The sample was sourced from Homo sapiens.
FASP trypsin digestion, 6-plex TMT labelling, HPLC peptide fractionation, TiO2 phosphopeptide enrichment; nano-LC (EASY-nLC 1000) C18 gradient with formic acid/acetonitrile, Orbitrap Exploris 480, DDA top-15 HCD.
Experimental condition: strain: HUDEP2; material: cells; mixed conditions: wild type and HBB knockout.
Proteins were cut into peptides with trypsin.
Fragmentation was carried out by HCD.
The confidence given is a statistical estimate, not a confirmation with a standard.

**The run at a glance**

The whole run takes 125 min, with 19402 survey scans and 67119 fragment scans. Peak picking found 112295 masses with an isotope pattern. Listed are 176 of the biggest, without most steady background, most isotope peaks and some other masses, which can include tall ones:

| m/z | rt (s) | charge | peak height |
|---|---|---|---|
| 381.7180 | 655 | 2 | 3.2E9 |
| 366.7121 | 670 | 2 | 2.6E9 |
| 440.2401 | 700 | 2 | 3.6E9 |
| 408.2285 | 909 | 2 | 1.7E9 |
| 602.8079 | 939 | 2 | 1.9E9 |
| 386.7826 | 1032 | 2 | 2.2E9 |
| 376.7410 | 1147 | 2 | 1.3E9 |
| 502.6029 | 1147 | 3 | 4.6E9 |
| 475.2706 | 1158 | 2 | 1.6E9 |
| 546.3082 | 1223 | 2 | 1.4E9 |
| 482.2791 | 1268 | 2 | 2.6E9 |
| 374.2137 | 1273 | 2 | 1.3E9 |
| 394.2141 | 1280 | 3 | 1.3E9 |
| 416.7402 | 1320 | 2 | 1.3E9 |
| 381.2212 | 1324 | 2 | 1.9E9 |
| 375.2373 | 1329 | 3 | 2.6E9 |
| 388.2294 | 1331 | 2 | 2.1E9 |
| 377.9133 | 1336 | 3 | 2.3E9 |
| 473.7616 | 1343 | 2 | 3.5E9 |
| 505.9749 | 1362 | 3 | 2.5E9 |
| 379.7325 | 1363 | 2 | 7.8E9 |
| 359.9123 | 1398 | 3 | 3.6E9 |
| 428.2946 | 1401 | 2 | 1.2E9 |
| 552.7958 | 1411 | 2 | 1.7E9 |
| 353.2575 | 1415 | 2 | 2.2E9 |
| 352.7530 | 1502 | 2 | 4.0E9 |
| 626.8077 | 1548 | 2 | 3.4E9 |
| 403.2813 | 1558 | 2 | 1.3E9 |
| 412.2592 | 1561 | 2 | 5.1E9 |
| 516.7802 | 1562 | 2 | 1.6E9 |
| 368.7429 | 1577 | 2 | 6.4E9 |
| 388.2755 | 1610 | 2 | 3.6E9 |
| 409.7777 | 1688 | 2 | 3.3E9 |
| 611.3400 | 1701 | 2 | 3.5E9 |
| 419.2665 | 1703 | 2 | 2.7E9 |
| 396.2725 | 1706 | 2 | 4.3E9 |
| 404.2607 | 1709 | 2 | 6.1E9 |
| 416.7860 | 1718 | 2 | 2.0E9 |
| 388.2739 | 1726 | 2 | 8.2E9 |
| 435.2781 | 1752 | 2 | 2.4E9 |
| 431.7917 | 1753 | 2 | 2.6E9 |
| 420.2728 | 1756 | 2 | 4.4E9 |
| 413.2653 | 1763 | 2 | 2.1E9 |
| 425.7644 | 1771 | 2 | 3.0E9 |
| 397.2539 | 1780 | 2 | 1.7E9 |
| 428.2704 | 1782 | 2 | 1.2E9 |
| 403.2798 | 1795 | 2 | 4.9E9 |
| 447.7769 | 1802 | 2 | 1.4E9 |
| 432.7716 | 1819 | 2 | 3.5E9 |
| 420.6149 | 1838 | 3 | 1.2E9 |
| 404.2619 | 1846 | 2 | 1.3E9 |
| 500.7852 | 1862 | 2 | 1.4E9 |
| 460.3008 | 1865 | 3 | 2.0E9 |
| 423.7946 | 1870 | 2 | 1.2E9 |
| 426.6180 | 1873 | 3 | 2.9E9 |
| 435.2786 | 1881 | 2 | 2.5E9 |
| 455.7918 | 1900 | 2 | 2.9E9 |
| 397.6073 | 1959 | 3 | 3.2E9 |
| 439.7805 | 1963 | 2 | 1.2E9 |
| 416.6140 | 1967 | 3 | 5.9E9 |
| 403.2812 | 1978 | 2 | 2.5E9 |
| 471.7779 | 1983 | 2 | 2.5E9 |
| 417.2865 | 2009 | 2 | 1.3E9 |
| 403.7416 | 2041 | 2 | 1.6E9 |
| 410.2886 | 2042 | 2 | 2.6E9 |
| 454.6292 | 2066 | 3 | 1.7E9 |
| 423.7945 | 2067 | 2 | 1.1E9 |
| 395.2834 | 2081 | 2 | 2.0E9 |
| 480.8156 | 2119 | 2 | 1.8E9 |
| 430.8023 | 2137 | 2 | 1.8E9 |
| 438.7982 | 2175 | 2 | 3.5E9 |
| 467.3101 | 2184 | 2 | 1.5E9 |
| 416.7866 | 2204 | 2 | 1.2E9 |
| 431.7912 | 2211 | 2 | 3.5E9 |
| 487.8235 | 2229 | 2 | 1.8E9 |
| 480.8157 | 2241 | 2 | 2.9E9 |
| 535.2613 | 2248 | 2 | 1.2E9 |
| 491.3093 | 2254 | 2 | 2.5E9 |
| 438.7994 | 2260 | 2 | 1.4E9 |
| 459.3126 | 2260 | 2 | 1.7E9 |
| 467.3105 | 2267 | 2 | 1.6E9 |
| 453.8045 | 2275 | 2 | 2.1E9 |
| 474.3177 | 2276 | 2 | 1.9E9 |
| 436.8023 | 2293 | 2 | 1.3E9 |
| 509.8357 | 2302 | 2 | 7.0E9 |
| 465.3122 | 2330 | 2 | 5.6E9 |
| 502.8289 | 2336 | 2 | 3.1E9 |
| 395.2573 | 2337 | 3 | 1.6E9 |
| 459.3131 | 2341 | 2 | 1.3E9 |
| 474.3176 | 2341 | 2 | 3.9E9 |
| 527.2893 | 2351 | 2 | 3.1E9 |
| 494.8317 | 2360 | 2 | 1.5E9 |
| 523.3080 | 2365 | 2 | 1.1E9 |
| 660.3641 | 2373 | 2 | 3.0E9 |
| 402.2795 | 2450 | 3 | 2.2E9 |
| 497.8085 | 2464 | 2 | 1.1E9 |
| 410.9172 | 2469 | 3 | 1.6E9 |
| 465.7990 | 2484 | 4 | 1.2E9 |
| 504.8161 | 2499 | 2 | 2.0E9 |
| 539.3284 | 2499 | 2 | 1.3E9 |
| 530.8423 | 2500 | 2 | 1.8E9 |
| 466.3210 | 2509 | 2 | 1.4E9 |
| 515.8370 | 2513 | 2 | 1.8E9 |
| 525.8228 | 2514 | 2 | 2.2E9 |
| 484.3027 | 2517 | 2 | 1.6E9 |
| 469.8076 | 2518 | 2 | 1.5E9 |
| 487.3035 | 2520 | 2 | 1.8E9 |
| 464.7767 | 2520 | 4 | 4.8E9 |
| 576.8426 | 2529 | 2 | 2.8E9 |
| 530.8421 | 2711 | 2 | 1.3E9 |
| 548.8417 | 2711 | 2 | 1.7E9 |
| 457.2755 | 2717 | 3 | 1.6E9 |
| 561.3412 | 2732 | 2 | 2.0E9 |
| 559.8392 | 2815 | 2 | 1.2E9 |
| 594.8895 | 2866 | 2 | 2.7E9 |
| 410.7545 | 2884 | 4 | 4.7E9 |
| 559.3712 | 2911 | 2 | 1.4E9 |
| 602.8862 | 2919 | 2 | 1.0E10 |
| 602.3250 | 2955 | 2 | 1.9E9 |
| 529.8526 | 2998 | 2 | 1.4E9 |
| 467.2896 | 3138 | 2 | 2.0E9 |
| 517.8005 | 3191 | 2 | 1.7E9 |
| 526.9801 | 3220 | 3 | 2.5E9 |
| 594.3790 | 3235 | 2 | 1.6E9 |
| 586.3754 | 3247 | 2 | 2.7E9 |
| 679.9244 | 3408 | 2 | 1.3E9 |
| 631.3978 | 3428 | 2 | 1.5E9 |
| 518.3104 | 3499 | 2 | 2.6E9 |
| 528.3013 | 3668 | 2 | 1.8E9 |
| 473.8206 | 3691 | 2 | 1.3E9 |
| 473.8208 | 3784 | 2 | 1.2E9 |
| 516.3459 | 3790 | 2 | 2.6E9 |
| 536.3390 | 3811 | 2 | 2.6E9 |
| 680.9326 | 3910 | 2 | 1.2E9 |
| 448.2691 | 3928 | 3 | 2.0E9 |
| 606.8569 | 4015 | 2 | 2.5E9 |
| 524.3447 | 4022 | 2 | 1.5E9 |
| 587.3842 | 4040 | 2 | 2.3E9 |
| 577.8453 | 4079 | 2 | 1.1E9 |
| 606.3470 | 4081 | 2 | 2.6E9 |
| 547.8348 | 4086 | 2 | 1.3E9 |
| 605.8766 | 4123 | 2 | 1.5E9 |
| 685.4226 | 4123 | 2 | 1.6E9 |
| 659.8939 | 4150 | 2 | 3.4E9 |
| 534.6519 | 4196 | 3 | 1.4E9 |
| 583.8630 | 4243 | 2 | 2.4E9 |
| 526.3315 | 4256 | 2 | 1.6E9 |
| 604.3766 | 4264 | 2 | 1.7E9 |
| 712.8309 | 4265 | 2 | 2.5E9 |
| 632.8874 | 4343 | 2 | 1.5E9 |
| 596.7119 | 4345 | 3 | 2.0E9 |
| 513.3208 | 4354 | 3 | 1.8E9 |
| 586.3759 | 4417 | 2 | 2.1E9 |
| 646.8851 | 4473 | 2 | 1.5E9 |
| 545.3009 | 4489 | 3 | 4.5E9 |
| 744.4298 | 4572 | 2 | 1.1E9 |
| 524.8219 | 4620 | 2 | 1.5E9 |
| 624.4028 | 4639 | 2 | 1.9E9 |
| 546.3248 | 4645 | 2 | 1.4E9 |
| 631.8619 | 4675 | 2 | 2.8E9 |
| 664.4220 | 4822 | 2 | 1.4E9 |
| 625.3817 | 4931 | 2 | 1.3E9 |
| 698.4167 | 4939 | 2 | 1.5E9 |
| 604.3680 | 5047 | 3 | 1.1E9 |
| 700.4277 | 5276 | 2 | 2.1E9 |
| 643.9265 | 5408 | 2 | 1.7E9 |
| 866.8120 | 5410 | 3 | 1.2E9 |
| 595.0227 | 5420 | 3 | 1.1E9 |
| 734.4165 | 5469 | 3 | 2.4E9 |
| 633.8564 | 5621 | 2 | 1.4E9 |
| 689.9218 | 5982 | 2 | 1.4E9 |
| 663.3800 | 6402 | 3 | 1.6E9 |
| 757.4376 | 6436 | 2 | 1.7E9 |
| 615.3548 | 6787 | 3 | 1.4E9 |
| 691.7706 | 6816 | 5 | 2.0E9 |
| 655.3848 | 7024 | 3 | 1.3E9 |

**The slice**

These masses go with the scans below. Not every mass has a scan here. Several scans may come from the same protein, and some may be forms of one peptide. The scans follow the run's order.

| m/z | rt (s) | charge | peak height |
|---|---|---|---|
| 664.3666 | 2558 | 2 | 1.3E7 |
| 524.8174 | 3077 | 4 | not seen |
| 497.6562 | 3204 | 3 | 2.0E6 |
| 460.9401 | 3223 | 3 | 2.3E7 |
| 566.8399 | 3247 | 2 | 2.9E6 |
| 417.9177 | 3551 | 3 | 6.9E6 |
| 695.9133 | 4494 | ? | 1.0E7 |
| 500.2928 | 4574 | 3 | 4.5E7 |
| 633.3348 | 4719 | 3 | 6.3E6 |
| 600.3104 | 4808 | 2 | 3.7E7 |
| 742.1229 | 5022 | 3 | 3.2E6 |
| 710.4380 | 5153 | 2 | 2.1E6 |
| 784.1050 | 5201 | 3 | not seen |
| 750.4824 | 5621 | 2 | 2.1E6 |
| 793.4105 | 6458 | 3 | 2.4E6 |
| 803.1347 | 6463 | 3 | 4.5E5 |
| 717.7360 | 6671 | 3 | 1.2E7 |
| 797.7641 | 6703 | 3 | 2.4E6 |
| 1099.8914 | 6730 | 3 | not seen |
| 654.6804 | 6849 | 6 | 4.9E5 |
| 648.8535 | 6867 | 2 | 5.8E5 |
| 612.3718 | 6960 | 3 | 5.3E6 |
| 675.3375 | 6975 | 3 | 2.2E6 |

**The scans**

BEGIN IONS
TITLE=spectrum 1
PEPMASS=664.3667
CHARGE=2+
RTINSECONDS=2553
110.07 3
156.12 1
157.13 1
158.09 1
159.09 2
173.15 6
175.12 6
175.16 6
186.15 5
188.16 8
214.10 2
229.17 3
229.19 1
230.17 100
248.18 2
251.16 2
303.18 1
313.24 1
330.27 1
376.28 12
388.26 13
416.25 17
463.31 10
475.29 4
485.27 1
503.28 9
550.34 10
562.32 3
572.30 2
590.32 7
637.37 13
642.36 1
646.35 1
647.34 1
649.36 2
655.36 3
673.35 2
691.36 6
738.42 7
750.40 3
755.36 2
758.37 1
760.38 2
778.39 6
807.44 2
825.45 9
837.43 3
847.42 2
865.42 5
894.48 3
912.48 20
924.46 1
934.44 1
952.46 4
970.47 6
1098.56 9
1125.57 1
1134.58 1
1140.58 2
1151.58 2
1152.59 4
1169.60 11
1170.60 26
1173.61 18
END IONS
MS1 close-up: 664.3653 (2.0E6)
Interpreted peaks: 159.09 immonium W, 230.17 cleaved tag, 376.28 y1, 388.26 a1, 416.25 b1, 463.31 y2, 475.29 a2, 485.27 b2-H2O, 503.28 b2, 550.34 y3, 562.32 a3, 572.30 b3-H2O, 590.32 b3, 637.37 y4, 655.36 prec-H2O^2, 673.35 b4-H2O, 691.36 b4, 738.42 y5, 750.40 a5, 760.38 b5-H2O, 778.39 b5, 807.44 y6-H2O, 825.45 y6, 837.43 a6, 847.42 b6-H2O, 865.42 b6, 894.48 y7-H2O, 912.48 y7, 924.46 a7, 934.44 b7-H2O, 952.46 b7
Call: [TMT6plex]-WSSTSSSK[TMT6plex]
How sure: 0.99
Next best: none in contention
From: Double-strand break repair protein MRE11 (MRE11, P49959)

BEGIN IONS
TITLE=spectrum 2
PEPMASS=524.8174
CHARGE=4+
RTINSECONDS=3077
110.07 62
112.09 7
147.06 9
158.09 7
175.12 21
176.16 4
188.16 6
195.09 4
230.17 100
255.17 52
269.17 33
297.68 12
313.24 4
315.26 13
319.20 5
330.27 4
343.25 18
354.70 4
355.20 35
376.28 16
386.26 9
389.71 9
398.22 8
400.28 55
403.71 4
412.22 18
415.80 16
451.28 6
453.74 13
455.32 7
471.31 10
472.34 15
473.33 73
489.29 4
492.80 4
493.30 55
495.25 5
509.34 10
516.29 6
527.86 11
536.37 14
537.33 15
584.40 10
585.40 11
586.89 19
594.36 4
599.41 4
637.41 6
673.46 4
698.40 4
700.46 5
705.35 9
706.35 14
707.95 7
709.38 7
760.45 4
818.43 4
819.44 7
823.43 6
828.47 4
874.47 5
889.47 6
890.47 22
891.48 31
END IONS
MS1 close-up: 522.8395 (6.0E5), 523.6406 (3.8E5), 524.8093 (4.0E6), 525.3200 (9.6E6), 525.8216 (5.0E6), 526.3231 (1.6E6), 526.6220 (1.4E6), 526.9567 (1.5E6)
Interpreted peaks: 110.07 immonium H, 195.09 int(GH), 230.17 cleaved tag, 269.17 b3^2, 297.68 b4^2, 315.26 a1, 343.25 b1, 355.20 b5^2, 376.28 y1, 400.28 b2, 403.71 b6-NH3^2, 412.22 b6^2, 415.80 y3^2, 453.74 b7-H2O^2, 455.32 y2-H2O, 472.34 y4^2, 473.33 y2, 509.34 a3, 527.86 y5-NH3^2, 536.37 y5^2, 537.33 b3, 586.89 y6^2, 594.36 b4, 599.41 int(QLK[TMT6plex]), 637.41 y7^2, 700.46 int(TQLK[TMT6plex]), 709.38 b5, 823.43 b6
Call: [TMT6plex]-LGHGDNTTQLK[TMT6plex]PK[TMT6plex]
How sure: 0.99
Next best: none in contention
From: E3 ubiquitin-protein ligase HERC2 (HERC2, O95714)

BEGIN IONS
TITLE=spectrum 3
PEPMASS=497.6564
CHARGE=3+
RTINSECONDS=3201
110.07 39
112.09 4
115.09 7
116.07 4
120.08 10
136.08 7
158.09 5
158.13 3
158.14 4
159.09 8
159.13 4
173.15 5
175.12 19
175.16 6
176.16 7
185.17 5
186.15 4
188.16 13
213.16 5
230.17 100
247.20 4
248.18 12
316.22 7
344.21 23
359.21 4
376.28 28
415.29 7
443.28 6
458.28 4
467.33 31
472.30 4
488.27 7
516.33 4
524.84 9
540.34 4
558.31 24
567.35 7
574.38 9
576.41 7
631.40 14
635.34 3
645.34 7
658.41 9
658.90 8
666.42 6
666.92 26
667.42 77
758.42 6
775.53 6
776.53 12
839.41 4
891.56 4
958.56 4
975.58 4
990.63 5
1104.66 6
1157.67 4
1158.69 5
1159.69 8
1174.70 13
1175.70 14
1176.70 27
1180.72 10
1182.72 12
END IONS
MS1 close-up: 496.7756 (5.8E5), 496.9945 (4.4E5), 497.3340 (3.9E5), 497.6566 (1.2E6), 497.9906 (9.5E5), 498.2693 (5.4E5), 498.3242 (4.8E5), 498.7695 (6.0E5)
Interpreted peaks: 230.17 cleaved tag, 316.22 a1, 344.21 b1, 376.28 y1, 415.29 a2, 443.28 b2, 467.33 y4^2, 516.33 y5-NH3^2, 524.84 y5^2, 558.31 b3, 574.38 y6^2, 645.34 b4, 758.42 b5
Call: [TMT6plex]-NVDSLK[TMT6plex]K[TMT6plex]
How sure: 0.99
Next best: none in contention
From: Protein O-linked-mannose beta-1,2-N-acetylglucosaminyltransferase 1 (POMGNT1, Q8WZA1)

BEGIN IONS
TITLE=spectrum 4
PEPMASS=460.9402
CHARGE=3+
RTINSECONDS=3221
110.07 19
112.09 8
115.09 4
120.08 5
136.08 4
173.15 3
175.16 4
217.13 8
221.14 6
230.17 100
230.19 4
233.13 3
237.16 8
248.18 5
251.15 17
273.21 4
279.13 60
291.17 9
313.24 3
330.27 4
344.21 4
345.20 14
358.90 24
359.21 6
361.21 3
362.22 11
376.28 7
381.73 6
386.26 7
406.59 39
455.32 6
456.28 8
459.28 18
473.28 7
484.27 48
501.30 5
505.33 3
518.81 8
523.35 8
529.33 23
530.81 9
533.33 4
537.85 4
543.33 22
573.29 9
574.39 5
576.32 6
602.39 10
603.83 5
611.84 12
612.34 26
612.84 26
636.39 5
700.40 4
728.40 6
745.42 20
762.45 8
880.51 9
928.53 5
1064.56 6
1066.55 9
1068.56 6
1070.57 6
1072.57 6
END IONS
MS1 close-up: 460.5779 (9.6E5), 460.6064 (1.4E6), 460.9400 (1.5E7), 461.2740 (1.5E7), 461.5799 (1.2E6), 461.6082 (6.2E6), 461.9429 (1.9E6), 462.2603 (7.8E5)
Interpreted peaks: 112.09 immonium R-NH3, 120.08 immonium F, 136.08 immonium Y, 230.17 cleaved tag, 251.15 b2^2, 279.13 y2, 291.17 b3-NH3^2, 345.20 b1, 484.27 b2-NH3, 501.30 b2, 518.81 y6^2, 543.33 b5-NH3^2, 602.39 int(PFK[TMT6plex]), 636.39 y3, 728.40 b4-NH3, 745.42 b4, 880.51 y5
Call: [TMT6plex]-DRPFK[TMT6plex]PY
How sure: 0.80
Next best: none in contention
From: Phenylalanine--tRNA ligase alpha subunit (FARSA, Q9Y285), if the peptide is right

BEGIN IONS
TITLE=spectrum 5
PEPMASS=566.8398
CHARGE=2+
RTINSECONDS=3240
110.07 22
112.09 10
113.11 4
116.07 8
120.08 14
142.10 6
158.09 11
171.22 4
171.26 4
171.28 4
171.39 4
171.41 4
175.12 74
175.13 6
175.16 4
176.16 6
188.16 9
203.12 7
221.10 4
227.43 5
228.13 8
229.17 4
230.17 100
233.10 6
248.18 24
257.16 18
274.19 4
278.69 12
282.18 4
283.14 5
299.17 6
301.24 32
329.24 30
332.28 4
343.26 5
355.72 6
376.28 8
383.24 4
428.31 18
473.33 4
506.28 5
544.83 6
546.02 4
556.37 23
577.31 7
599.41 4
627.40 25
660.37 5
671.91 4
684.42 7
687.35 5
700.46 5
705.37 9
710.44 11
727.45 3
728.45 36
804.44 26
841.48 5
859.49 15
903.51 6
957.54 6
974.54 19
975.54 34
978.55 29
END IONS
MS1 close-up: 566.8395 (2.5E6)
Interpreted peaks: 112.09 immonium R-NH3, 158.09 y1-NH3, 175.12 y1, 228.13 int(VQ), 230.17 cleaved tag, 233.10 int(TM), 257.16 y2-NH3, 274.19 y2, 299.17 int(VQA), 301.24 a1, 329.24 b1, 428.31 b2, 506.28 y4, 556.37 b3, 577.31 y5, 599.41 a4, 627.40 b4, 687.35 y6-H2O, 700.46 a5, 705.37 y6, 710.44 b5-H2O, 728.45 b5, 804.44 y7, 841.48 b6-H2O, 859.49 b6
Call: [TMT6plex]-VVQATMVR
How sure: 0.99
Next best: none in contention
From: E3 ubiquitin-protein ligase HERC2 (HERC2, O95714)

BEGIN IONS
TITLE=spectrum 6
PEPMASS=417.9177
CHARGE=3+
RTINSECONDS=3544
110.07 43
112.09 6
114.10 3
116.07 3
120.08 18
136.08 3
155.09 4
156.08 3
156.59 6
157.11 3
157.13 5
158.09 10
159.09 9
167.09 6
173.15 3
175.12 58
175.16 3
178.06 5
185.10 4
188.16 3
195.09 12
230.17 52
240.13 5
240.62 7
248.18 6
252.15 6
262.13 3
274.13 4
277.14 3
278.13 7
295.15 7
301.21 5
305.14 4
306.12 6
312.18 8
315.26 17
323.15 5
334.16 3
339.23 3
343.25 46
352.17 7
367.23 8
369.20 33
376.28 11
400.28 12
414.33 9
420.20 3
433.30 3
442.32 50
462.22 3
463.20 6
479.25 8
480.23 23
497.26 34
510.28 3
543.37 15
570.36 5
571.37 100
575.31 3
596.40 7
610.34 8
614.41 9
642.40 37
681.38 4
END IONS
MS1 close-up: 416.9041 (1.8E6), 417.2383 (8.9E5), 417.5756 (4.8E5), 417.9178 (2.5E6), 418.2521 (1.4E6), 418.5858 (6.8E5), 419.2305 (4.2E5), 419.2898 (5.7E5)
Interpreted peaks: 110.07 immonium H, 112.09 immonium R-NH3, 156.59 y2^2, 157.11 y1-H2O, 158.09 y1-NH3, 167.09 int(GH-CO), 175.12 y1, 185.10 y3^2, 195.09 int(GH), 230.17 cleaved tag, 240.62 y4-NH3^2, 295.15 y2-NH3, 312.18 y2, 315.26 a1, 323.15 int(QGH), 343.25 b1, 352.17 y3-NH3, 369.20 y3, 414.33 a2, 442.32 b2, 479.25 y4-H2O, 480.23 y4-NH3, 497.26 y4, 543.37 a3, 571.37 b3, 610.34 y5, 614.41 a4, 642.40 b4, 681.38 y6
Call: [TMT6plex]-LVEALQGHR
How sure: 0.99
Next best: none in contention
From: E3 ubiquitin-protein ligase HERC2 (HERC2, O95714)

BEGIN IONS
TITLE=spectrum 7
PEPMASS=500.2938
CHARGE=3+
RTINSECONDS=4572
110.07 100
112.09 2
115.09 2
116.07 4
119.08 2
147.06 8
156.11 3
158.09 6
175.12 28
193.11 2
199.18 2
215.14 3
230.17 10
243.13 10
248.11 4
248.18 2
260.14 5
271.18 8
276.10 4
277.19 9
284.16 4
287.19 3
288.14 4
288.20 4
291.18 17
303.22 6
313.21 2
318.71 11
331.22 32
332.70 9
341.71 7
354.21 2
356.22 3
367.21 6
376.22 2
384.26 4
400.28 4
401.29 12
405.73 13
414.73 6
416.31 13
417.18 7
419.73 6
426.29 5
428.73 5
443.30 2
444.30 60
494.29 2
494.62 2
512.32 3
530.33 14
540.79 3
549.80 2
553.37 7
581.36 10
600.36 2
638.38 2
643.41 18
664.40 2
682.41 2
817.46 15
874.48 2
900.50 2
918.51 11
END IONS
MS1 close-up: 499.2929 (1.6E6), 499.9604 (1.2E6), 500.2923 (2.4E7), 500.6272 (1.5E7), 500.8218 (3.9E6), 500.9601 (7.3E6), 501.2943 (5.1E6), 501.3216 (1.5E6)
Interpreted peaks: 110.07 immonium H, 112.09 immonium R-NH3, 158.09 y1-NH3, 175.12 y1, 215.14 int(LE-CO), 230.17 cleaved tag, 243.13 int(LE), 248.11 int(TC[+71.0371]-CO), 260.14 int(C[+71.0371]L-CO), 271.18 y2-NH3, 276.10 int(TC[+71.0371]), 288.14 int(C[+71.0371]L), 288.20 y2, 291.18 b3^2, 303.22 a1, 313.21 y5-H2O^2, 331.22 b1, 332.70 b4-H2O^2, 341.71 b4^2, 356.22 int(LEL), 384.26 y3-NH3, 401.29 y3, 416.31 a2, 417.18 int(C[+71.0371]LE), 419.73 b5-H2O^2, 426.29 b2-H2O, 428.73 b5^2, 444.30 b2, 494.29 prec-H2O^3, 494.62 prec-NH3^3, 512.32 y4-H2O, 530.33 y4, 540.79 b7-H2O^2, 549.80 b7^2, 553.37 a3, 581.36 b3, 643.41 y5, 664.40 b4-H2O, 682.41 b4, 817.46 y6, 900.50 y7-H2O, 918.51 y7
Call: [+229.1629]-TLHTC[+71.0371]LELLR
How sure: 0.90
Next best: none in contention
From: Double-strand break repair protein MRE11 (MRE11, P49959)

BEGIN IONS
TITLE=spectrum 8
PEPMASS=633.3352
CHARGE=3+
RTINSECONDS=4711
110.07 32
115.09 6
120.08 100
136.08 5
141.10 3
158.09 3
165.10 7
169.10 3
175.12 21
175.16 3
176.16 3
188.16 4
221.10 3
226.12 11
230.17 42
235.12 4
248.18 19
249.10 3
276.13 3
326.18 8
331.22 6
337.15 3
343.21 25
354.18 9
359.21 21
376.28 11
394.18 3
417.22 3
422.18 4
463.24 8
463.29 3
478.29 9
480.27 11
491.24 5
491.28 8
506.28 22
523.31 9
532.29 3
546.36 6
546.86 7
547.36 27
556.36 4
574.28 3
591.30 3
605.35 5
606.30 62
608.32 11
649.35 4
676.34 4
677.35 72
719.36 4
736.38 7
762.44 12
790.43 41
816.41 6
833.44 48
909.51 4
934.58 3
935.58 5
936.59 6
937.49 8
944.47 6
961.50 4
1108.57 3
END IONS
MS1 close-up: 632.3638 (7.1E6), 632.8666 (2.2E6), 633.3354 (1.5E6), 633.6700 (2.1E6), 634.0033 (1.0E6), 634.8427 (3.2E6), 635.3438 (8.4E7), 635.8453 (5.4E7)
Interpreted peaks: 110.07 immonium H, 120.08 immonium F, 141.10 int(PA-CO), 158.09 y1-NH3, 169.10 int(PA), 175.12 y1, 226.12 int(QP), 230.17 cleaved tag, 235.12 int(HP), 276.13 int(FQ), 326.18 y3-NH3, 343.21 y3, 354.18 int(QPQ), 394.18 int(QQH), 417.22 y7^2, 463.24 y4-NH3, 463.29 a2, 480.27 y4, 491.24 int(PQQH), 491.28 b2, 591.30 y5-NH3, 606.30 b3, 608.32 y5, 649.35 a4, 677.35 b4, 719.36 y6-NH3, 736.38 y6, 762.44 a5, 790.43 b5, 816.41 y7-NH3, 833.44 y7, 909.51 a6, 937.49 b6, 944.47 y8-NH3, 961.50 y8, 1108.57 y9
Call: [TMT6plex]-NFDALFQPQQHPAR
How sure: 0.99
Next best: none in contention
From: Phenylalanine--tRNA ligase alpha subunit (FARSA, Q9Y285)

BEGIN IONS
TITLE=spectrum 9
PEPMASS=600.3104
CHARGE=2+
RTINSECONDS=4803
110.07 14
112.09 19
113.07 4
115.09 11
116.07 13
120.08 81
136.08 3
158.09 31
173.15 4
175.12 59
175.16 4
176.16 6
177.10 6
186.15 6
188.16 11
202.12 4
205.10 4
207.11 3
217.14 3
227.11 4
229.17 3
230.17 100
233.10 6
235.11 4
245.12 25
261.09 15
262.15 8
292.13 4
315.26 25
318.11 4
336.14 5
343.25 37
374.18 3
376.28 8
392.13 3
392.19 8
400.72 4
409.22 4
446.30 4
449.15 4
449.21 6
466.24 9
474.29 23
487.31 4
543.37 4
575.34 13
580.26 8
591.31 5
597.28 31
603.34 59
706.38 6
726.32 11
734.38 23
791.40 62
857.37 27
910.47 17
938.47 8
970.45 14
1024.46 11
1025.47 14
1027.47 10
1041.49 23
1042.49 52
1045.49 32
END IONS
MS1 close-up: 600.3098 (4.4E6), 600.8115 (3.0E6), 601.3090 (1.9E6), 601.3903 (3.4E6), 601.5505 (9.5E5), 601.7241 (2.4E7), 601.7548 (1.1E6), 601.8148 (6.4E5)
Interpreted peaks: 112.09 immonium R-NH3, 120.08 immonium F, 158.09 y1-NH3, 175.12 y1, 177.10 int(GF-CO), 205.10 int(GF), 207.11 int(FS-CO), 230.17 cleaved tag, 233.10 int(ME-CO), 235.11 int(FS), 245.12 y2-NH3, 261.09 int(ME), 262.15 y2, 292.13 int(GFS), 315.26 a1, 318.11 int(EMG), 336.14 int(MGF), 343.25 b1, 392.13 int(MEM), 392.19 y3-NH3, 409.22 y3, 446.30 a2, 449.15 int(MEMG), 449.21 y4-NH3, 466.24 y4, 474.29 b2, 575.34 a3, 580.26 y5-NH3, 591.31 prec-H2O^2, 597.28 y5, 603.34 b3, 706.38 a4, 726.32 y6, 734.38 b4, 791.40 b5, 857.37 y7, 910.47 a6, 938.47 b6
Call: [TMT6plex]-LMEMGFSR
How sure: 0.99
Next best: none in contention
From: E3 ubiquitin-protein ligase HERC2 (HERC2, O95714) (or a close relative)

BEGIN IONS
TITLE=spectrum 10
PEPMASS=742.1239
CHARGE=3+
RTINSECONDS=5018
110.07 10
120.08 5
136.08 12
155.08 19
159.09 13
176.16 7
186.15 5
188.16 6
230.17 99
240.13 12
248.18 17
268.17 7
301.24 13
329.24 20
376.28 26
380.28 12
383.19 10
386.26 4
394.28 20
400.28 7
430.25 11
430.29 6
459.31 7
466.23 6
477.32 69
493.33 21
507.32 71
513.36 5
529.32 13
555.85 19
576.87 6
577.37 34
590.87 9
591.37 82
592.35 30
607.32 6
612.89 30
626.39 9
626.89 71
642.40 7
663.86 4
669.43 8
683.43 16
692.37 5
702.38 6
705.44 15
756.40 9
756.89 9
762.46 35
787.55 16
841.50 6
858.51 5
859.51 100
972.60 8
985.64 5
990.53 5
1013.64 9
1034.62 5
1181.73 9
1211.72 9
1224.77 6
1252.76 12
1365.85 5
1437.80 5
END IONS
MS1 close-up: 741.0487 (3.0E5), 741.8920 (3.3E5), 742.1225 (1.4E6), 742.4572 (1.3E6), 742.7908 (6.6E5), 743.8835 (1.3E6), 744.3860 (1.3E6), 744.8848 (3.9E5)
Interpreted peaks: 155.08 int(PG), 230.17 cleaved tag, 240.13 int(PAA), 268.17 int(LPG), 301.24 a1, 329.24 b1, 376.28 y1, 383.19 int(PGLD), 394.28 b3^2, 430.25 y6^2, 430.29 b2, 459.31 y2-H2O, 466.23 int(PEPAA), 477.32 y2, 507.32 b5^2, 555.85 b6^2, 591.37 b7^2, 592.35 y3, 626.89 b8^2, 683.43 b9^2, 705.44 y4, 762.46 y5, 787.55 b3, 841.50 y6-H2O, 859.51 y6, 972.60 y7, 985.64 a5, 1013.64 b5, 1181.73 b7, 1211.72 y10, 1224.77 a8, 1252.76 b8, 1365.85 b9, 1437.80 y12
Call: [TMT6plex]-VTK[TMT6plex]PEPAALPGLDTK[TMT6plex]
How sure: 0.99
Next best: none in contention
From: E3 ubiquitin-protein ligase HERC2 (HERC2, O95714)

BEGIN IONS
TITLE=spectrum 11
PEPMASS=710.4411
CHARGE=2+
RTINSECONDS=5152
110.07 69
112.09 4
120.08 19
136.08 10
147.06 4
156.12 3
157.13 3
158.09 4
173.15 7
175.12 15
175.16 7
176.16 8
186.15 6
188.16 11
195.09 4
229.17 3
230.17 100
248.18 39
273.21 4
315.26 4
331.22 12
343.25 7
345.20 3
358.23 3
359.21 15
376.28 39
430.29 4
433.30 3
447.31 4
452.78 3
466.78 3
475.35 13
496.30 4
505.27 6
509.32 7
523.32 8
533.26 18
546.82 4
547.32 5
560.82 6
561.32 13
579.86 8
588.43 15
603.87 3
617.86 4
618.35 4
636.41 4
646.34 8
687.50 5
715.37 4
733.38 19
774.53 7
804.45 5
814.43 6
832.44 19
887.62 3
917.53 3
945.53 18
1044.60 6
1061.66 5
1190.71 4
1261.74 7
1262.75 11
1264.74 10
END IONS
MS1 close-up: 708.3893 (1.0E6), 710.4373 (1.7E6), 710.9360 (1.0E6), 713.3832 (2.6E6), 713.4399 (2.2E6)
Interpreted peaks: 230.17 cleaved tag, 331.22 a1, 359.21 b1, 376.28 y1, 475.35 y2, 505.27 a2, 533.26 b2, 588.43 y3, 618.35 a3, 646.34 b3, 687.50 y4, 715.37 b4-H2O, 733.38 b4, 774.53 y5, 804.45 a5, 814.43 b5-H2O, 832.44 b5, 887.62 y6, 917.53 a6, 945.53 b6, 1044.60 b7, 1061.66 y7
Call: [+229.1629]-EC[+71.0371]LSVLVK[+229.1629]
How sure: 0.90
Next best: none in contention
From: E3 ubiquitin-protein ligase HERC2 (HERC2, O95714)

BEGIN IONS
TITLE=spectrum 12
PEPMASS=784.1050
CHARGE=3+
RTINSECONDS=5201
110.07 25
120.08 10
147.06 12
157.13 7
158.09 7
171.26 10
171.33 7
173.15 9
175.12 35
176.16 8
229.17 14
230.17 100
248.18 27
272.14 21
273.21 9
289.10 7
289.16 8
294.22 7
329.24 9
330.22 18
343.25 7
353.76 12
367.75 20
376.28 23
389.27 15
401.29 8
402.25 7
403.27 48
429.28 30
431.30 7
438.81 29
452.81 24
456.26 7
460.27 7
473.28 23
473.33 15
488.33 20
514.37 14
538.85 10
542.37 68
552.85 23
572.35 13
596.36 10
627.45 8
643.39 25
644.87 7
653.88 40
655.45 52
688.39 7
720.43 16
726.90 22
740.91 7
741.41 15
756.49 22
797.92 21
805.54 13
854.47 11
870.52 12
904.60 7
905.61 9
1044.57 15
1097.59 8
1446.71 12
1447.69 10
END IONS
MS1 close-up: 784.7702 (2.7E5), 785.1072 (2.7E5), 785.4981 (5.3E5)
Interpreted peaks: 120.08 immonium F, 158.09 y1-NH3, 175.12 y1, 230.17 cleaved tag, 272.14 y2-NH3, 289.10 int(C[+71.0371]N), 289.16 y2, 294.22 b1^2, 367.75 b2^2, 402.25 y3, 403.27 b3^2, 452.81 b4^2, 456.26 y4-NH3, 473.28 y4, 488.33 b5^2, 552.85 b6^2, 572.35 y5, 596.36 b7^2, 643.39 y6, 644.87 b8-H2O^2, 653.88 b8^2, 797.92 b10^2, 805.54 b3, 854.47 b11^2, 870.52 y8, 904.60 b4, 1044.57 y9, 1446.71 y13
Call: [+229.1629]-K[+229.1629]FAVAESDC[+71.0371]NLAVALNR
How sure: 0.90
Next best: none in contention
From: RNA polymerase II-associated protein 3 (RPAP3, Q9H6T3)

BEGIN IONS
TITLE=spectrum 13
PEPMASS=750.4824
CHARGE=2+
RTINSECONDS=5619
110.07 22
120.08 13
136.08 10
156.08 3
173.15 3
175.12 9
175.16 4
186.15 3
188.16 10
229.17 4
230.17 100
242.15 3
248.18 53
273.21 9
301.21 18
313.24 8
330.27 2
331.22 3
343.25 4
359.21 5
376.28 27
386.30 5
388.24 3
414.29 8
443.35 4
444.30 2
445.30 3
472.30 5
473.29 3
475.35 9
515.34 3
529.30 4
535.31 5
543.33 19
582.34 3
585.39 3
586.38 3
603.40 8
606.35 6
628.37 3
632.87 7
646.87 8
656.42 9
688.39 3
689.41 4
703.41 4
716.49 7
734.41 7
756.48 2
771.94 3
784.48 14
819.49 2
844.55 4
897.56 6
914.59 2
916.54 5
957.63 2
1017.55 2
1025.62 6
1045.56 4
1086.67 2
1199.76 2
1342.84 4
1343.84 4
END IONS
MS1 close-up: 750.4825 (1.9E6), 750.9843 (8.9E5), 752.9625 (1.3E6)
Interpreted peaks: 230.17 cleaved tag, 273.21 a1, 301.21 b1, 376.28 y1, 386.30 a2, 414.29 b2, 475.35 y2, 515.34 a3, 543.33 b3, 586.38 y3-NH3, 603.40 y3, 656.42 b4, 716.49 y4, 756.48 a5, 784.48 b5, 844.55 y5, 897.56 b6, 957.63 y6, 1025.62 b7, 1086.67 y7, 1199.76 y8
Call: [TMT6plex]-AIELQLQVK[TMT6plex]
How sure: 0.99
Next best: none in contention
From: RNA polymerase II-associated protein 3 (RPAP3, Q9H6T3)

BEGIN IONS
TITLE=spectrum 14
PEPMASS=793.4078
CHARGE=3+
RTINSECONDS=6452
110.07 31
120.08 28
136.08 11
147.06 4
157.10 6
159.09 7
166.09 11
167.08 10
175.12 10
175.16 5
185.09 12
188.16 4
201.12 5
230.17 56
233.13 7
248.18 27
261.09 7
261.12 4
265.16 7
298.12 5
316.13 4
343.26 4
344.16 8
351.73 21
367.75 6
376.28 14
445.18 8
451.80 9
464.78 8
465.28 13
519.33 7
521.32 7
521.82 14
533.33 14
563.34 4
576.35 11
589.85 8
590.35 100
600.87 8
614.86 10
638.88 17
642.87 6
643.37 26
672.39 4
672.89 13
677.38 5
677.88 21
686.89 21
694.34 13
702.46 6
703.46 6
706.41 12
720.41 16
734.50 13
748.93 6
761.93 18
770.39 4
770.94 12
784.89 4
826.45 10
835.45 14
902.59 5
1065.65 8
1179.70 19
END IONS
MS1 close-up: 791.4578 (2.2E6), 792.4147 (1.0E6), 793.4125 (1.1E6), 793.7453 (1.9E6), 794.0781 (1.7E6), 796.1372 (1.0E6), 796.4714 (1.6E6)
Interpreted peaks: 120.08 immonium F, 136.08 immonium Y, 166.09 y1, 230.17 cleaved tag, 265.16 y2, 298.12 int(PSM-H2O), 316.13 int(PSM), 367.75 b2^2, 445.18 int(EPSM), 451.80 b4^2, 533.33 b5^2, 590.35 b6^2, 638.88 b7^2, 720.41 b8^2, 734.50 b2, 761.93 b9-H2O^2, 770.94 b9^2, 826.45 b10-H2O^2, 835.45 b10^2, 902.59 b4, 1065.65 b5, 1179.70 b6
Call: [TMT6plex]-FK[TMT6plex]PAYNPYTEPSMEVF
How sure: 0.99
Next best: none in contention
From: Phenylalanine--tRNA ligase alpha subunit (FARSA, Q9Y285)

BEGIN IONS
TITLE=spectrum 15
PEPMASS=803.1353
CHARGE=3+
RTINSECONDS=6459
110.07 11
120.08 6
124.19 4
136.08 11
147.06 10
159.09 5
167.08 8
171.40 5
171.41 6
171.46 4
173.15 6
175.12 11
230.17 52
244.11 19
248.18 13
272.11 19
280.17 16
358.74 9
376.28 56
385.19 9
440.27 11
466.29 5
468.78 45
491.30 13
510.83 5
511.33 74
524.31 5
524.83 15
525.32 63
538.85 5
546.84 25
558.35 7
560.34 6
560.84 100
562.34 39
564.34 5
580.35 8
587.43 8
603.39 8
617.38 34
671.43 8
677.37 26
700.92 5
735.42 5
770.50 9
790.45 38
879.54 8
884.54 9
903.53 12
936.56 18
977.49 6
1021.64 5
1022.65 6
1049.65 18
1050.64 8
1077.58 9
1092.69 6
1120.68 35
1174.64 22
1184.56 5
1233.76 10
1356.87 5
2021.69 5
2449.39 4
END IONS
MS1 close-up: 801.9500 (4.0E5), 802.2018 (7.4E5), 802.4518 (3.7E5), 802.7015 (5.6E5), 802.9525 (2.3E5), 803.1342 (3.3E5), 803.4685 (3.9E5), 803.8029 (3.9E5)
Interpreted peaks: 136.08 immonium Y, 230.17 cleaved tag, 244.11 int(PC[+71.0371]-CO), 272.11 int(PC[+71.0371]), 358.74 b2^2, 376.28 y1, 385.19 int(LPC[+71.0371]), 440.27 b3^2, 468.78 b4^2, 491.30 y2, 525.32 b5^2, 560.84 b6^2, 562.34 y3, 587.43 b1, 617.38 b7^2, 677.37 y4, 790.45 y5, 879.54 b3, 903.53 y6, 936.56 b4, 1021.64 a5, 1049.65 b5, 1077.58 y7, 1092.69 a6, 1120.68 b6, 1174.64 y8, 1233.76 b7
Call: [+229.1629]-K[+229.1629]EYGIALPC[+71.0371]LLDADK[+229.1629]
How sure: 0.90
Next best: none in contention
From: NEDD8 ultimate buster 1 (NUB1, Q9Y5A7)

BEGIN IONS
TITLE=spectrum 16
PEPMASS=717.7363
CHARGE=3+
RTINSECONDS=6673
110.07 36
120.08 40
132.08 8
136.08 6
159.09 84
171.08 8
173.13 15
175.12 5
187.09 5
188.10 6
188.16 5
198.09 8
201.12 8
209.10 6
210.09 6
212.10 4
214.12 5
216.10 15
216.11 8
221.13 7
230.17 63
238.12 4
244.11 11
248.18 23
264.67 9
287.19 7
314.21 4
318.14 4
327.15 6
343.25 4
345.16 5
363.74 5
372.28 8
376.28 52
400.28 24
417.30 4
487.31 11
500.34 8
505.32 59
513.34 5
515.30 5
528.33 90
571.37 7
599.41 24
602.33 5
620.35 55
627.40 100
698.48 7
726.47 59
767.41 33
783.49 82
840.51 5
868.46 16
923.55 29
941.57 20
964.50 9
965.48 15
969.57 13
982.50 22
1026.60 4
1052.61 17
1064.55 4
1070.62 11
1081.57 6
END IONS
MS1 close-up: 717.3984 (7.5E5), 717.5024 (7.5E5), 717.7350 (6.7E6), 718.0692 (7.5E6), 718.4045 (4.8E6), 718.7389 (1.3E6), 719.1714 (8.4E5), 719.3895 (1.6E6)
Interpreted peaks: 120.08 immonium F, 159.09 immonium W, 173.13 int(TV-CO), 188.10 int(NT-CO), 198.09 int(NT-H2O), 201.12 int(TV), 214.12 int(VN), 216.10 int(NT), 216.11 int(GW-CO), 230.17 cleaved tag, 244.11 int(GW), 287.19 b1, 327.15 int(GWT-H2O), 345.16 int(GWT), 372.28 a2, 376.28 y1, 400.28 b2, 487.31 y2-H2O, 500.34 a3, 505.32 y2, 528.33 b3, 599.41 a4, 602.33 y3-H2O, 620.35 y3, 627.40 b4, 698.48 a5, 726.47 b5, 767.41 y4, 783.49 b6, 868.46 y5, 941.57 a7, 964.50 y6-H2O, 965.48 y6-NH3, 969.57 b7, 982.50 y6, 1052.61 b8-H2O, 1064.55 y7-NH3, 1070.62 b8, 1081.57 y7
Call: [TMT6plex]-GIQVVGWTVNTFDEK[TMT6plex]
How sure: 0.99
Next best: none in contention
From: Glycerophosphodiester phosphodiesterase 1 (GDE1, Q9NZC3)

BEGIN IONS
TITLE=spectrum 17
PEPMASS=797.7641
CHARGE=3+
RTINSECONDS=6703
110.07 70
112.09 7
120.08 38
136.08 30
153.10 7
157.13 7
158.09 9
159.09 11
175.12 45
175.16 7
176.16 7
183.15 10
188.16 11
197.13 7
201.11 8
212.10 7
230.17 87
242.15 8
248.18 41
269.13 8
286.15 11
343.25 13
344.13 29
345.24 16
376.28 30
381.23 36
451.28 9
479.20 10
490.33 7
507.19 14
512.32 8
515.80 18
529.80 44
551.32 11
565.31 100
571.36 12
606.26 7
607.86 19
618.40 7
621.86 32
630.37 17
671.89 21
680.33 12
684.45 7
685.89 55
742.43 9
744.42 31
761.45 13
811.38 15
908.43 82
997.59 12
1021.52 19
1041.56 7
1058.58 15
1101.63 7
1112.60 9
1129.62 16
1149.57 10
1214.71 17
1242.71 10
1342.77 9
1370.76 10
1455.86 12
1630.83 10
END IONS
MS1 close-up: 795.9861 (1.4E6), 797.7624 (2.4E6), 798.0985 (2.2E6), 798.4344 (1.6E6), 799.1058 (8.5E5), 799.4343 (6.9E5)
Interpreted peaks: 112.09 immonium R-NH3, 120.08 immonium F, 136.08 immonium Y, 158.09 y1-NH3, 175.12 y1, 230.17 cleaved tag, 242.15 int(LQ), 286.15 y2-NH3, 344.13 int(PMD), 381.23 b4^2, 490.33 b2, 507.19 int(PMDY), 529.80 b7^2, 565.31 y4, 606.26 int(PMDYV), 621.86 b9^2, 680.33 y5, 685.89 b10^2, 742.43 b11^2, 744.42 b4-NH3, 761.45 b4, 811.38 y6, 908.43 y7, 1021.52 y8, 1041.56 b7-NH3, 1058.58 b7, 1101.63 a8, 1112.60 b8-NH3, 1129.62 b8, 1149.57 y9, 1214.71 a9, 1242.71 b9, 1342.77 a10, 1370.76 b10, 1630.83 y14
Call: [TMT6plex]-FLRDPAEALQLPMDYVQR
How sure: 0.98
Next best: none in contention
From: Phenylalanine--tRNA ligase alpha subunit (FARSA, Q9Y285)

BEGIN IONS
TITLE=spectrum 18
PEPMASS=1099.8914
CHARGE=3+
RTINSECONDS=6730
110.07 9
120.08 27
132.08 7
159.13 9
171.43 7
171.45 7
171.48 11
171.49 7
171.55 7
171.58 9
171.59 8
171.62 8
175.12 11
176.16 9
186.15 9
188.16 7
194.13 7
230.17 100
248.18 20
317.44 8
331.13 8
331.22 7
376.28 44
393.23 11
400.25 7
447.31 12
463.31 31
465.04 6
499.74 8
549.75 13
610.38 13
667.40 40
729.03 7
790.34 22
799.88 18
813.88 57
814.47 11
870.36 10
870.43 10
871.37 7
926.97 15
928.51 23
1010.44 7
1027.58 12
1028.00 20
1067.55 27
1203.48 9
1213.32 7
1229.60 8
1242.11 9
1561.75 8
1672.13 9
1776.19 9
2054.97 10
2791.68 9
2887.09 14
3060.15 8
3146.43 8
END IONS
Interpreted peaks: 120.08 immonium F, 230.17 cleaved tag, 331.13 int(SDQ), 376.28 y1, 393.23 b1, 463.31 y2, 610.38 y3, 667.40 y4, 813.88 b11^2, 814.47 y5, 870.43 b12^2, 926.97 b13^2, 928.51 y6, 1027.58 y7, 1028.00 b15^2, 1242.11 b19^2, 2054.97 b15
Call: [+229.1629]-YC[+71.0371]MGDRPVQFEILSDQSVNFGFSK[+229.1629] as its M+1 isotope
How sure: 0.90
Next best: none in contention
From: Double-strand break repair protein MRE11 (MRE11, P49959)

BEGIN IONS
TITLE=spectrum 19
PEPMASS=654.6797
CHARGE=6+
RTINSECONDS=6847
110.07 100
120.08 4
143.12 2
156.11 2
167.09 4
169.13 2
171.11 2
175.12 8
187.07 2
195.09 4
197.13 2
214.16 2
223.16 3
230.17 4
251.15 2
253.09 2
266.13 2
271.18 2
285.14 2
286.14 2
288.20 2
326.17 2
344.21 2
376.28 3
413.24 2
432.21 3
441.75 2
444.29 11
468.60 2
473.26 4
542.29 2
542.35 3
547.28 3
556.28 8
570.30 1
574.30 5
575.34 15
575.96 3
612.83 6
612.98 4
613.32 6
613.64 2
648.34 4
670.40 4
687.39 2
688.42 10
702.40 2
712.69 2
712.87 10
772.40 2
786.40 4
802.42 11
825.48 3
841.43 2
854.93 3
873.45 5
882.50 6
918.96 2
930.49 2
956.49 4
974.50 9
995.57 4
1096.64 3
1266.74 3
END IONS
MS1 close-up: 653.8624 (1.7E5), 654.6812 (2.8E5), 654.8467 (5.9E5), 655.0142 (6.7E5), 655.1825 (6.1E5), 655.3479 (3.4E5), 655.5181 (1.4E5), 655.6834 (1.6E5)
Interpreted peaks: 110.07 immonium H, 120.08 immonium F, 143.12 int(VA-CO), 167.09 int(HG-CO), 171.11 int(VA), 175.12 y1, 187.07 int(DA), 195.09 int(HG), 223.16 int(HL-CO), 230.17 cleaved tag, 251.15 int(HL), 253.09 int(DH), 266.13 int(HQ), 271.18 y2-NH3, 285.14 int(FH), 286.14 int(EGV), 288.20 y2, 344.21 b1, 413.24 y7^2, 441.75 y8^2, 444.29 y4, 468.60 y13^3, 473.26 b2, 547.28 b8-H2O^2, 556.28 b8^2, 574.30 b3, 575.34 y5, 612.83 b9^2, 612.98 b14^3, 648.34 b10^2, 687.39 b4, 688.42 y6, 702.40 y13^2, 712.69 b17^3, 712.87 b11^2, 786.40 b12^2, 802.42 b5, 825.48 y7, 854.93 b13^2, 873.45 b6, 882.50 y8, 918.96 b14^2, 956.49 b7-H2O, 974.50 b7, 1096.64 y10, 1266.74 y12
Call: [TMT6plex]-NETLDATHLAEFHQIEGVVADHGLTLGHLMGVLR
How sure: 0.99
Next best: none in contention
From: Phenylalanine--tRNA ligase alpha subunit (FARSA, Q9Y285)

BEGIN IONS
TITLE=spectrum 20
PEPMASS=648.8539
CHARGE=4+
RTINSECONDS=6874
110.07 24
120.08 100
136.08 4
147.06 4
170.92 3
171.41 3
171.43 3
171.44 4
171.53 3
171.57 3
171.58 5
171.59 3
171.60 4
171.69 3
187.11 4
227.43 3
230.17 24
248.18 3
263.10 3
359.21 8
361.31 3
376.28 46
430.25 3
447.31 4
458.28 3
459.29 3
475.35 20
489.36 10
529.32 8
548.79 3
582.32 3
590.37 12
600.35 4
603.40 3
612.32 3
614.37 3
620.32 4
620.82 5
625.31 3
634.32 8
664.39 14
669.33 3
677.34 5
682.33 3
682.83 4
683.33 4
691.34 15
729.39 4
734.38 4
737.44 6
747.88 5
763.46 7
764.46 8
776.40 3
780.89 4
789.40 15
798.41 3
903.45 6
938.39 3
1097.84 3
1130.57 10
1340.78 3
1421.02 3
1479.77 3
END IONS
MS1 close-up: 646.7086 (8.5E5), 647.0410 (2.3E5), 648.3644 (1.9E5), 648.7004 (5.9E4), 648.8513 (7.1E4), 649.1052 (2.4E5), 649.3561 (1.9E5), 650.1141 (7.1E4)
Interpreted peaks: 110.07 immonium H, 120.08 immonium F, 230.17 cleaved tag, 263.10 int(FD), 359.21 b1, 376.28 y1, 430.25 b2, 475.35 y2, 529.32 b3, 590.37 y3, 600.35 b4, 625.31 b9-H2O^2, 634.32 b9^2, 682.83 b10-NH3^2, 683.33 b10-NH3^2 13C, 691.34 b10^2, 729.39 b5, 737.44 y4, 747.88 b11^2, 789.40 b12-H2O^2, 798.41 b12^2, 903.45 b6, 1130.57 b8
Call: [+229.1629]-EAVAEC[+71.0371]LNHNLTIFFDVK[+229.1629]
How sure: 0.90
Next best: none in contention
From: Glycerophosphodiester phosphodiesterase 1 (GDE1, Q9NZC3)

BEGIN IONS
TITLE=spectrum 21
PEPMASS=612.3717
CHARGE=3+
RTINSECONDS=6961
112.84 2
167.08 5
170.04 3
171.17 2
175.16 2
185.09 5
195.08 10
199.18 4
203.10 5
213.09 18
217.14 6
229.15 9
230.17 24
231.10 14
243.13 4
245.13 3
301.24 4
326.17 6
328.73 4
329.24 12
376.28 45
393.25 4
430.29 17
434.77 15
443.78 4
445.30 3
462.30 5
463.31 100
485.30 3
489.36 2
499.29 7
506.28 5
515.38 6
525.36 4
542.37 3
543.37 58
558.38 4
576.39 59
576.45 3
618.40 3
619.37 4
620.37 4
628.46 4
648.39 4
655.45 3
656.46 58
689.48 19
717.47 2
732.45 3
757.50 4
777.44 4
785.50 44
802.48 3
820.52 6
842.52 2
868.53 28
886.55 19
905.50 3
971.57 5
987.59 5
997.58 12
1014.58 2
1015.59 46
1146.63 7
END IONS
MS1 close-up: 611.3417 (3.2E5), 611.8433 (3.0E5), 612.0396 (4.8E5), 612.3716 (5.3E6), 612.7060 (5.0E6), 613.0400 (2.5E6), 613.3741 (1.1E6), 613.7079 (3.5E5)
Interpreted peaks: 203.10 int(ET-CO), 213.09 int(ET-H2O), 217.14 int(ML-CO), 230.17 cleaved tag, 231.10 int(ET), 243.13 int(LE), 245.13 int(ML), 301.24 a1, 329.24 b1, 376.28 y1, 430.29 b2, 445.30 y2-H2O, 463.31 y2, 515.38 a3, 525.36 b3-H2O, 543.37 b3, 558.38 y3-H2O, 576.39 y3, 628.46 a4, 656.46 b4, 689.48 y4, 757.50 a5, 785.50 b5, 820.52 y5, 868.53 b6-H2O, 886.55 b6, 987.59 a7, 997.58 b7-H2O, 1015.59 b7, 1146.63 b8
Call: [TMT6plex]-VTLLETEMLLSK[TMT6plex]
How sure: 0.99
Next best: none in contention
From: Centrosomal protein of 44 kDa (CEP44, Q9C0F1)

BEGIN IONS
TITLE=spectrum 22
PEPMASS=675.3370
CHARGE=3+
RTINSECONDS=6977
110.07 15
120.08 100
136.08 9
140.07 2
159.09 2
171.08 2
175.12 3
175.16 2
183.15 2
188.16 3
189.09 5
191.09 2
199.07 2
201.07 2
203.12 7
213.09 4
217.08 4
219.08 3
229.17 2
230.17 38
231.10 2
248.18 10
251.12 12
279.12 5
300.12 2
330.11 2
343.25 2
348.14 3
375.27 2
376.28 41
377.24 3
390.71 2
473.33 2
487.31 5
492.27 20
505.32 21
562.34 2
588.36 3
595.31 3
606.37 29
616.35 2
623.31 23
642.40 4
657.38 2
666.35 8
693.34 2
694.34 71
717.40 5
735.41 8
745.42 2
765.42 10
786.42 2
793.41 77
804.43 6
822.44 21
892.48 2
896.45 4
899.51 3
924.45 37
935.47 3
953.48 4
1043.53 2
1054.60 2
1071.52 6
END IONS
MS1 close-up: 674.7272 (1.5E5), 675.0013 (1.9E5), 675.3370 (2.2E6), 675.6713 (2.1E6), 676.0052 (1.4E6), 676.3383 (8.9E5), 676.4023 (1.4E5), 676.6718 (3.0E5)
Interpreted peaks: 120.08 immonium F, 189.09 int(SE-CO), 191.09 int(MS-CO), 199.07 int(SE-H2O), 201.07 int(MS-H2O), 213.09 int(ET-H2O), 217.08 int(SE), 219.08 int(MS), 230.17 cleaved tag, 231.10 int(ET), 251.12 int(MF-CO), 279.12 int(MF), 376.28 y1, 377.24 b1, 487.31 y2-H2O, 492.27 b2, 505.32 y2, 588.36 y3-H2O, 595.31 a3, 606.37 y3, 623.31 b3, 666.35 a4, 694.34 b4, 717.40 y4-H2O, 735.41 y4, 765.42 a5, 793.41 b5, 804.43 y5-H2O, 822.44 y5, 896.45 a6, 924.45 b6, 935.47 y6-H2O, 953.48 y6, 1043.53 a7, 1071.52 b7
Call: [TMT6plex]-FDMAVMFMSETEK[TMT6plex]
How sure: 0.99
Next best: none in contention
From: RNA polymerase II-associated protein 3 (RPAP3, Q9H6T3)

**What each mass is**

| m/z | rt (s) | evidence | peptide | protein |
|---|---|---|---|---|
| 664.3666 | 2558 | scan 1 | [TMT6plex]-WSSTSSSK[TMT6plex] | MRE11 |
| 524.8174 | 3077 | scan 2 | [TMT6plex]-LGHGDNTTQLK[TMT6plex]PK[TMT6plex] | HERC2 |
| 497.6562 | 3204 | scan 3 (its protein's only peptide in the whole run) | [TMT6plex]-NVDSLK[TMT6plex]K[TMT6plex] | POMGNT1 (rests on one peptide) |
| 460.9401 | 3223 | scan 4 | [TMT6plex]-DRPFK[TMT6plex]PY (uncertain) | FARSA, if the peptide is right |
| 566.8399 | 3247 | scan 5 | [TMT6plex]-VVQATMVR | HERC2 |
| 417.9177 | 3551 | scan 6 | [TMT6plex]-LVEALQGHR | HERC2 |
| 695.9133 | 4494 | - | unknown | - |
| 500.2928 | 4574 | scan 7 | [+229.1629]-TLHTC[+71.0371]LELLR | MRE11 |
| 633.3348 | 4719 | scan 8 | [TMT6plex]-NFDALFQPQQHPAR | FARSA |
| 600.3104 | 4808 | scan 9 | [TMT6plex]-LMEMGFSR | HERC2 (or a close relative) |
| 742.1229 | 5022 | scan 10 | [TMT6plex]-VTK[TMT6plex]PEPAALPGLDTK[TMT6plex] | HERC2 |
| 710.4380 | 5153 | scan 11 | [+229.1629]-EC[+71.0371]LSVLVK[+229.1629] | HERC2 |
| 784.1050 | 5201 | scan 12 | [+229.1629]-K[+229.1629]FAVAESDC[+71.0371]NLAVALNR | RPAP3 |
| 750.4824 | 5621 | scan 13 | [TMT6plex]-AIELQLQVK[TMT6plex] | RPAP3 |
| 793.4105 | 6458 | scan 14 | [TMT6plex]-FK[TMT6plex]PAYNPYTEPSMEVF | FARSA |
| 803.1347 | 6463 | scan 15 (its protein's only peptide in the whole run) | [+229.1629]-K[+229.1629]EYGIALPC[+71.0371]LLDADK[+229.1629] | NUB1 (rests on one peptide) |
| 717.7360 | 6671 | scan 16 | [TMT6plex]-GIQVVGWTVNTFDEK[TMT6plex] | GDE1 |
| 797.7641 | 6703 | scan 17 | [TMT6plex]-FLRDPAEALQLPMDYVQR | FARSA |
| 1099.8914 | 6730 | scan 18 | [+229.1629]-YC[+71.0371]MGDRPVQFEILSDQSVNFGFSK[+229.1629] as its M+1 isotope | MRE11 |
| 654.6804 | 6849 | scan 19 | [TMT6plex]-NETLDATHLAEFHQIEGVVADHGLTLGHLMGVLR | FARSA |
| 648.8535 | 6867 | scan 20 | [+229.1629]-EAVAEC[+71.0371]LNHNLTIFFDVK[+229.1629] | GDE1 |
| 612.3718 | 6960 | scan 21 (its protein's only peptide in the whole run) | [TMT6plex]-VTLLETEMLLSK[TMT6plex] | CEP44 (rests on one peptide) |
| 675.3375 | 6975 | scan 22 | [TMT6plex]-FDMAVMFMSETEK[TMT6plex] | RPAP3 |

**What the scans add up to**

- Scans 1, 7 and 18: 3 peptides of Double-strand break repair protein MRE11 (MRE11, P49959). These scans cover residues 71-80, 82-105 and 666-673 of its 708 residues.
- Scans 2, 5, 6, 9, 10 and 11: 6 peptides of E3 ubiquitin-protein ligase HERC2 (HERC2, O95714). These scans cover residues 114-121, 747-761, 2465-2472, 3131-3143, 4136-4144 and 4403-4410 of its 4834 residues. 1 of the peptides could also come from a close relative.
- Scans 8, 14, 17 and 19: 4 peptides of Phenylalanine--tRNA ligase alpha subunit (FARSA, Q9Y285). These scans cover residues 258-271, 278-295, 359-392 and 405-420 of its 508 residues. Scan 4 may belong here too.
- Scans 12, 13 and 22: 3 peptides of RNA polymerase II-associated protein 3 (RPAP3, Q9H6T3). These scans cover residues 7-15, 182-198 and 624-636 of its 665 residues.
- Scans 16 and 20: 2 peptides of Glycerophosphodiester phosphodiesterase 1 (GDE1, Q9NZC3). These scans cover residues 159-176 and 293-307 of its 331 residues.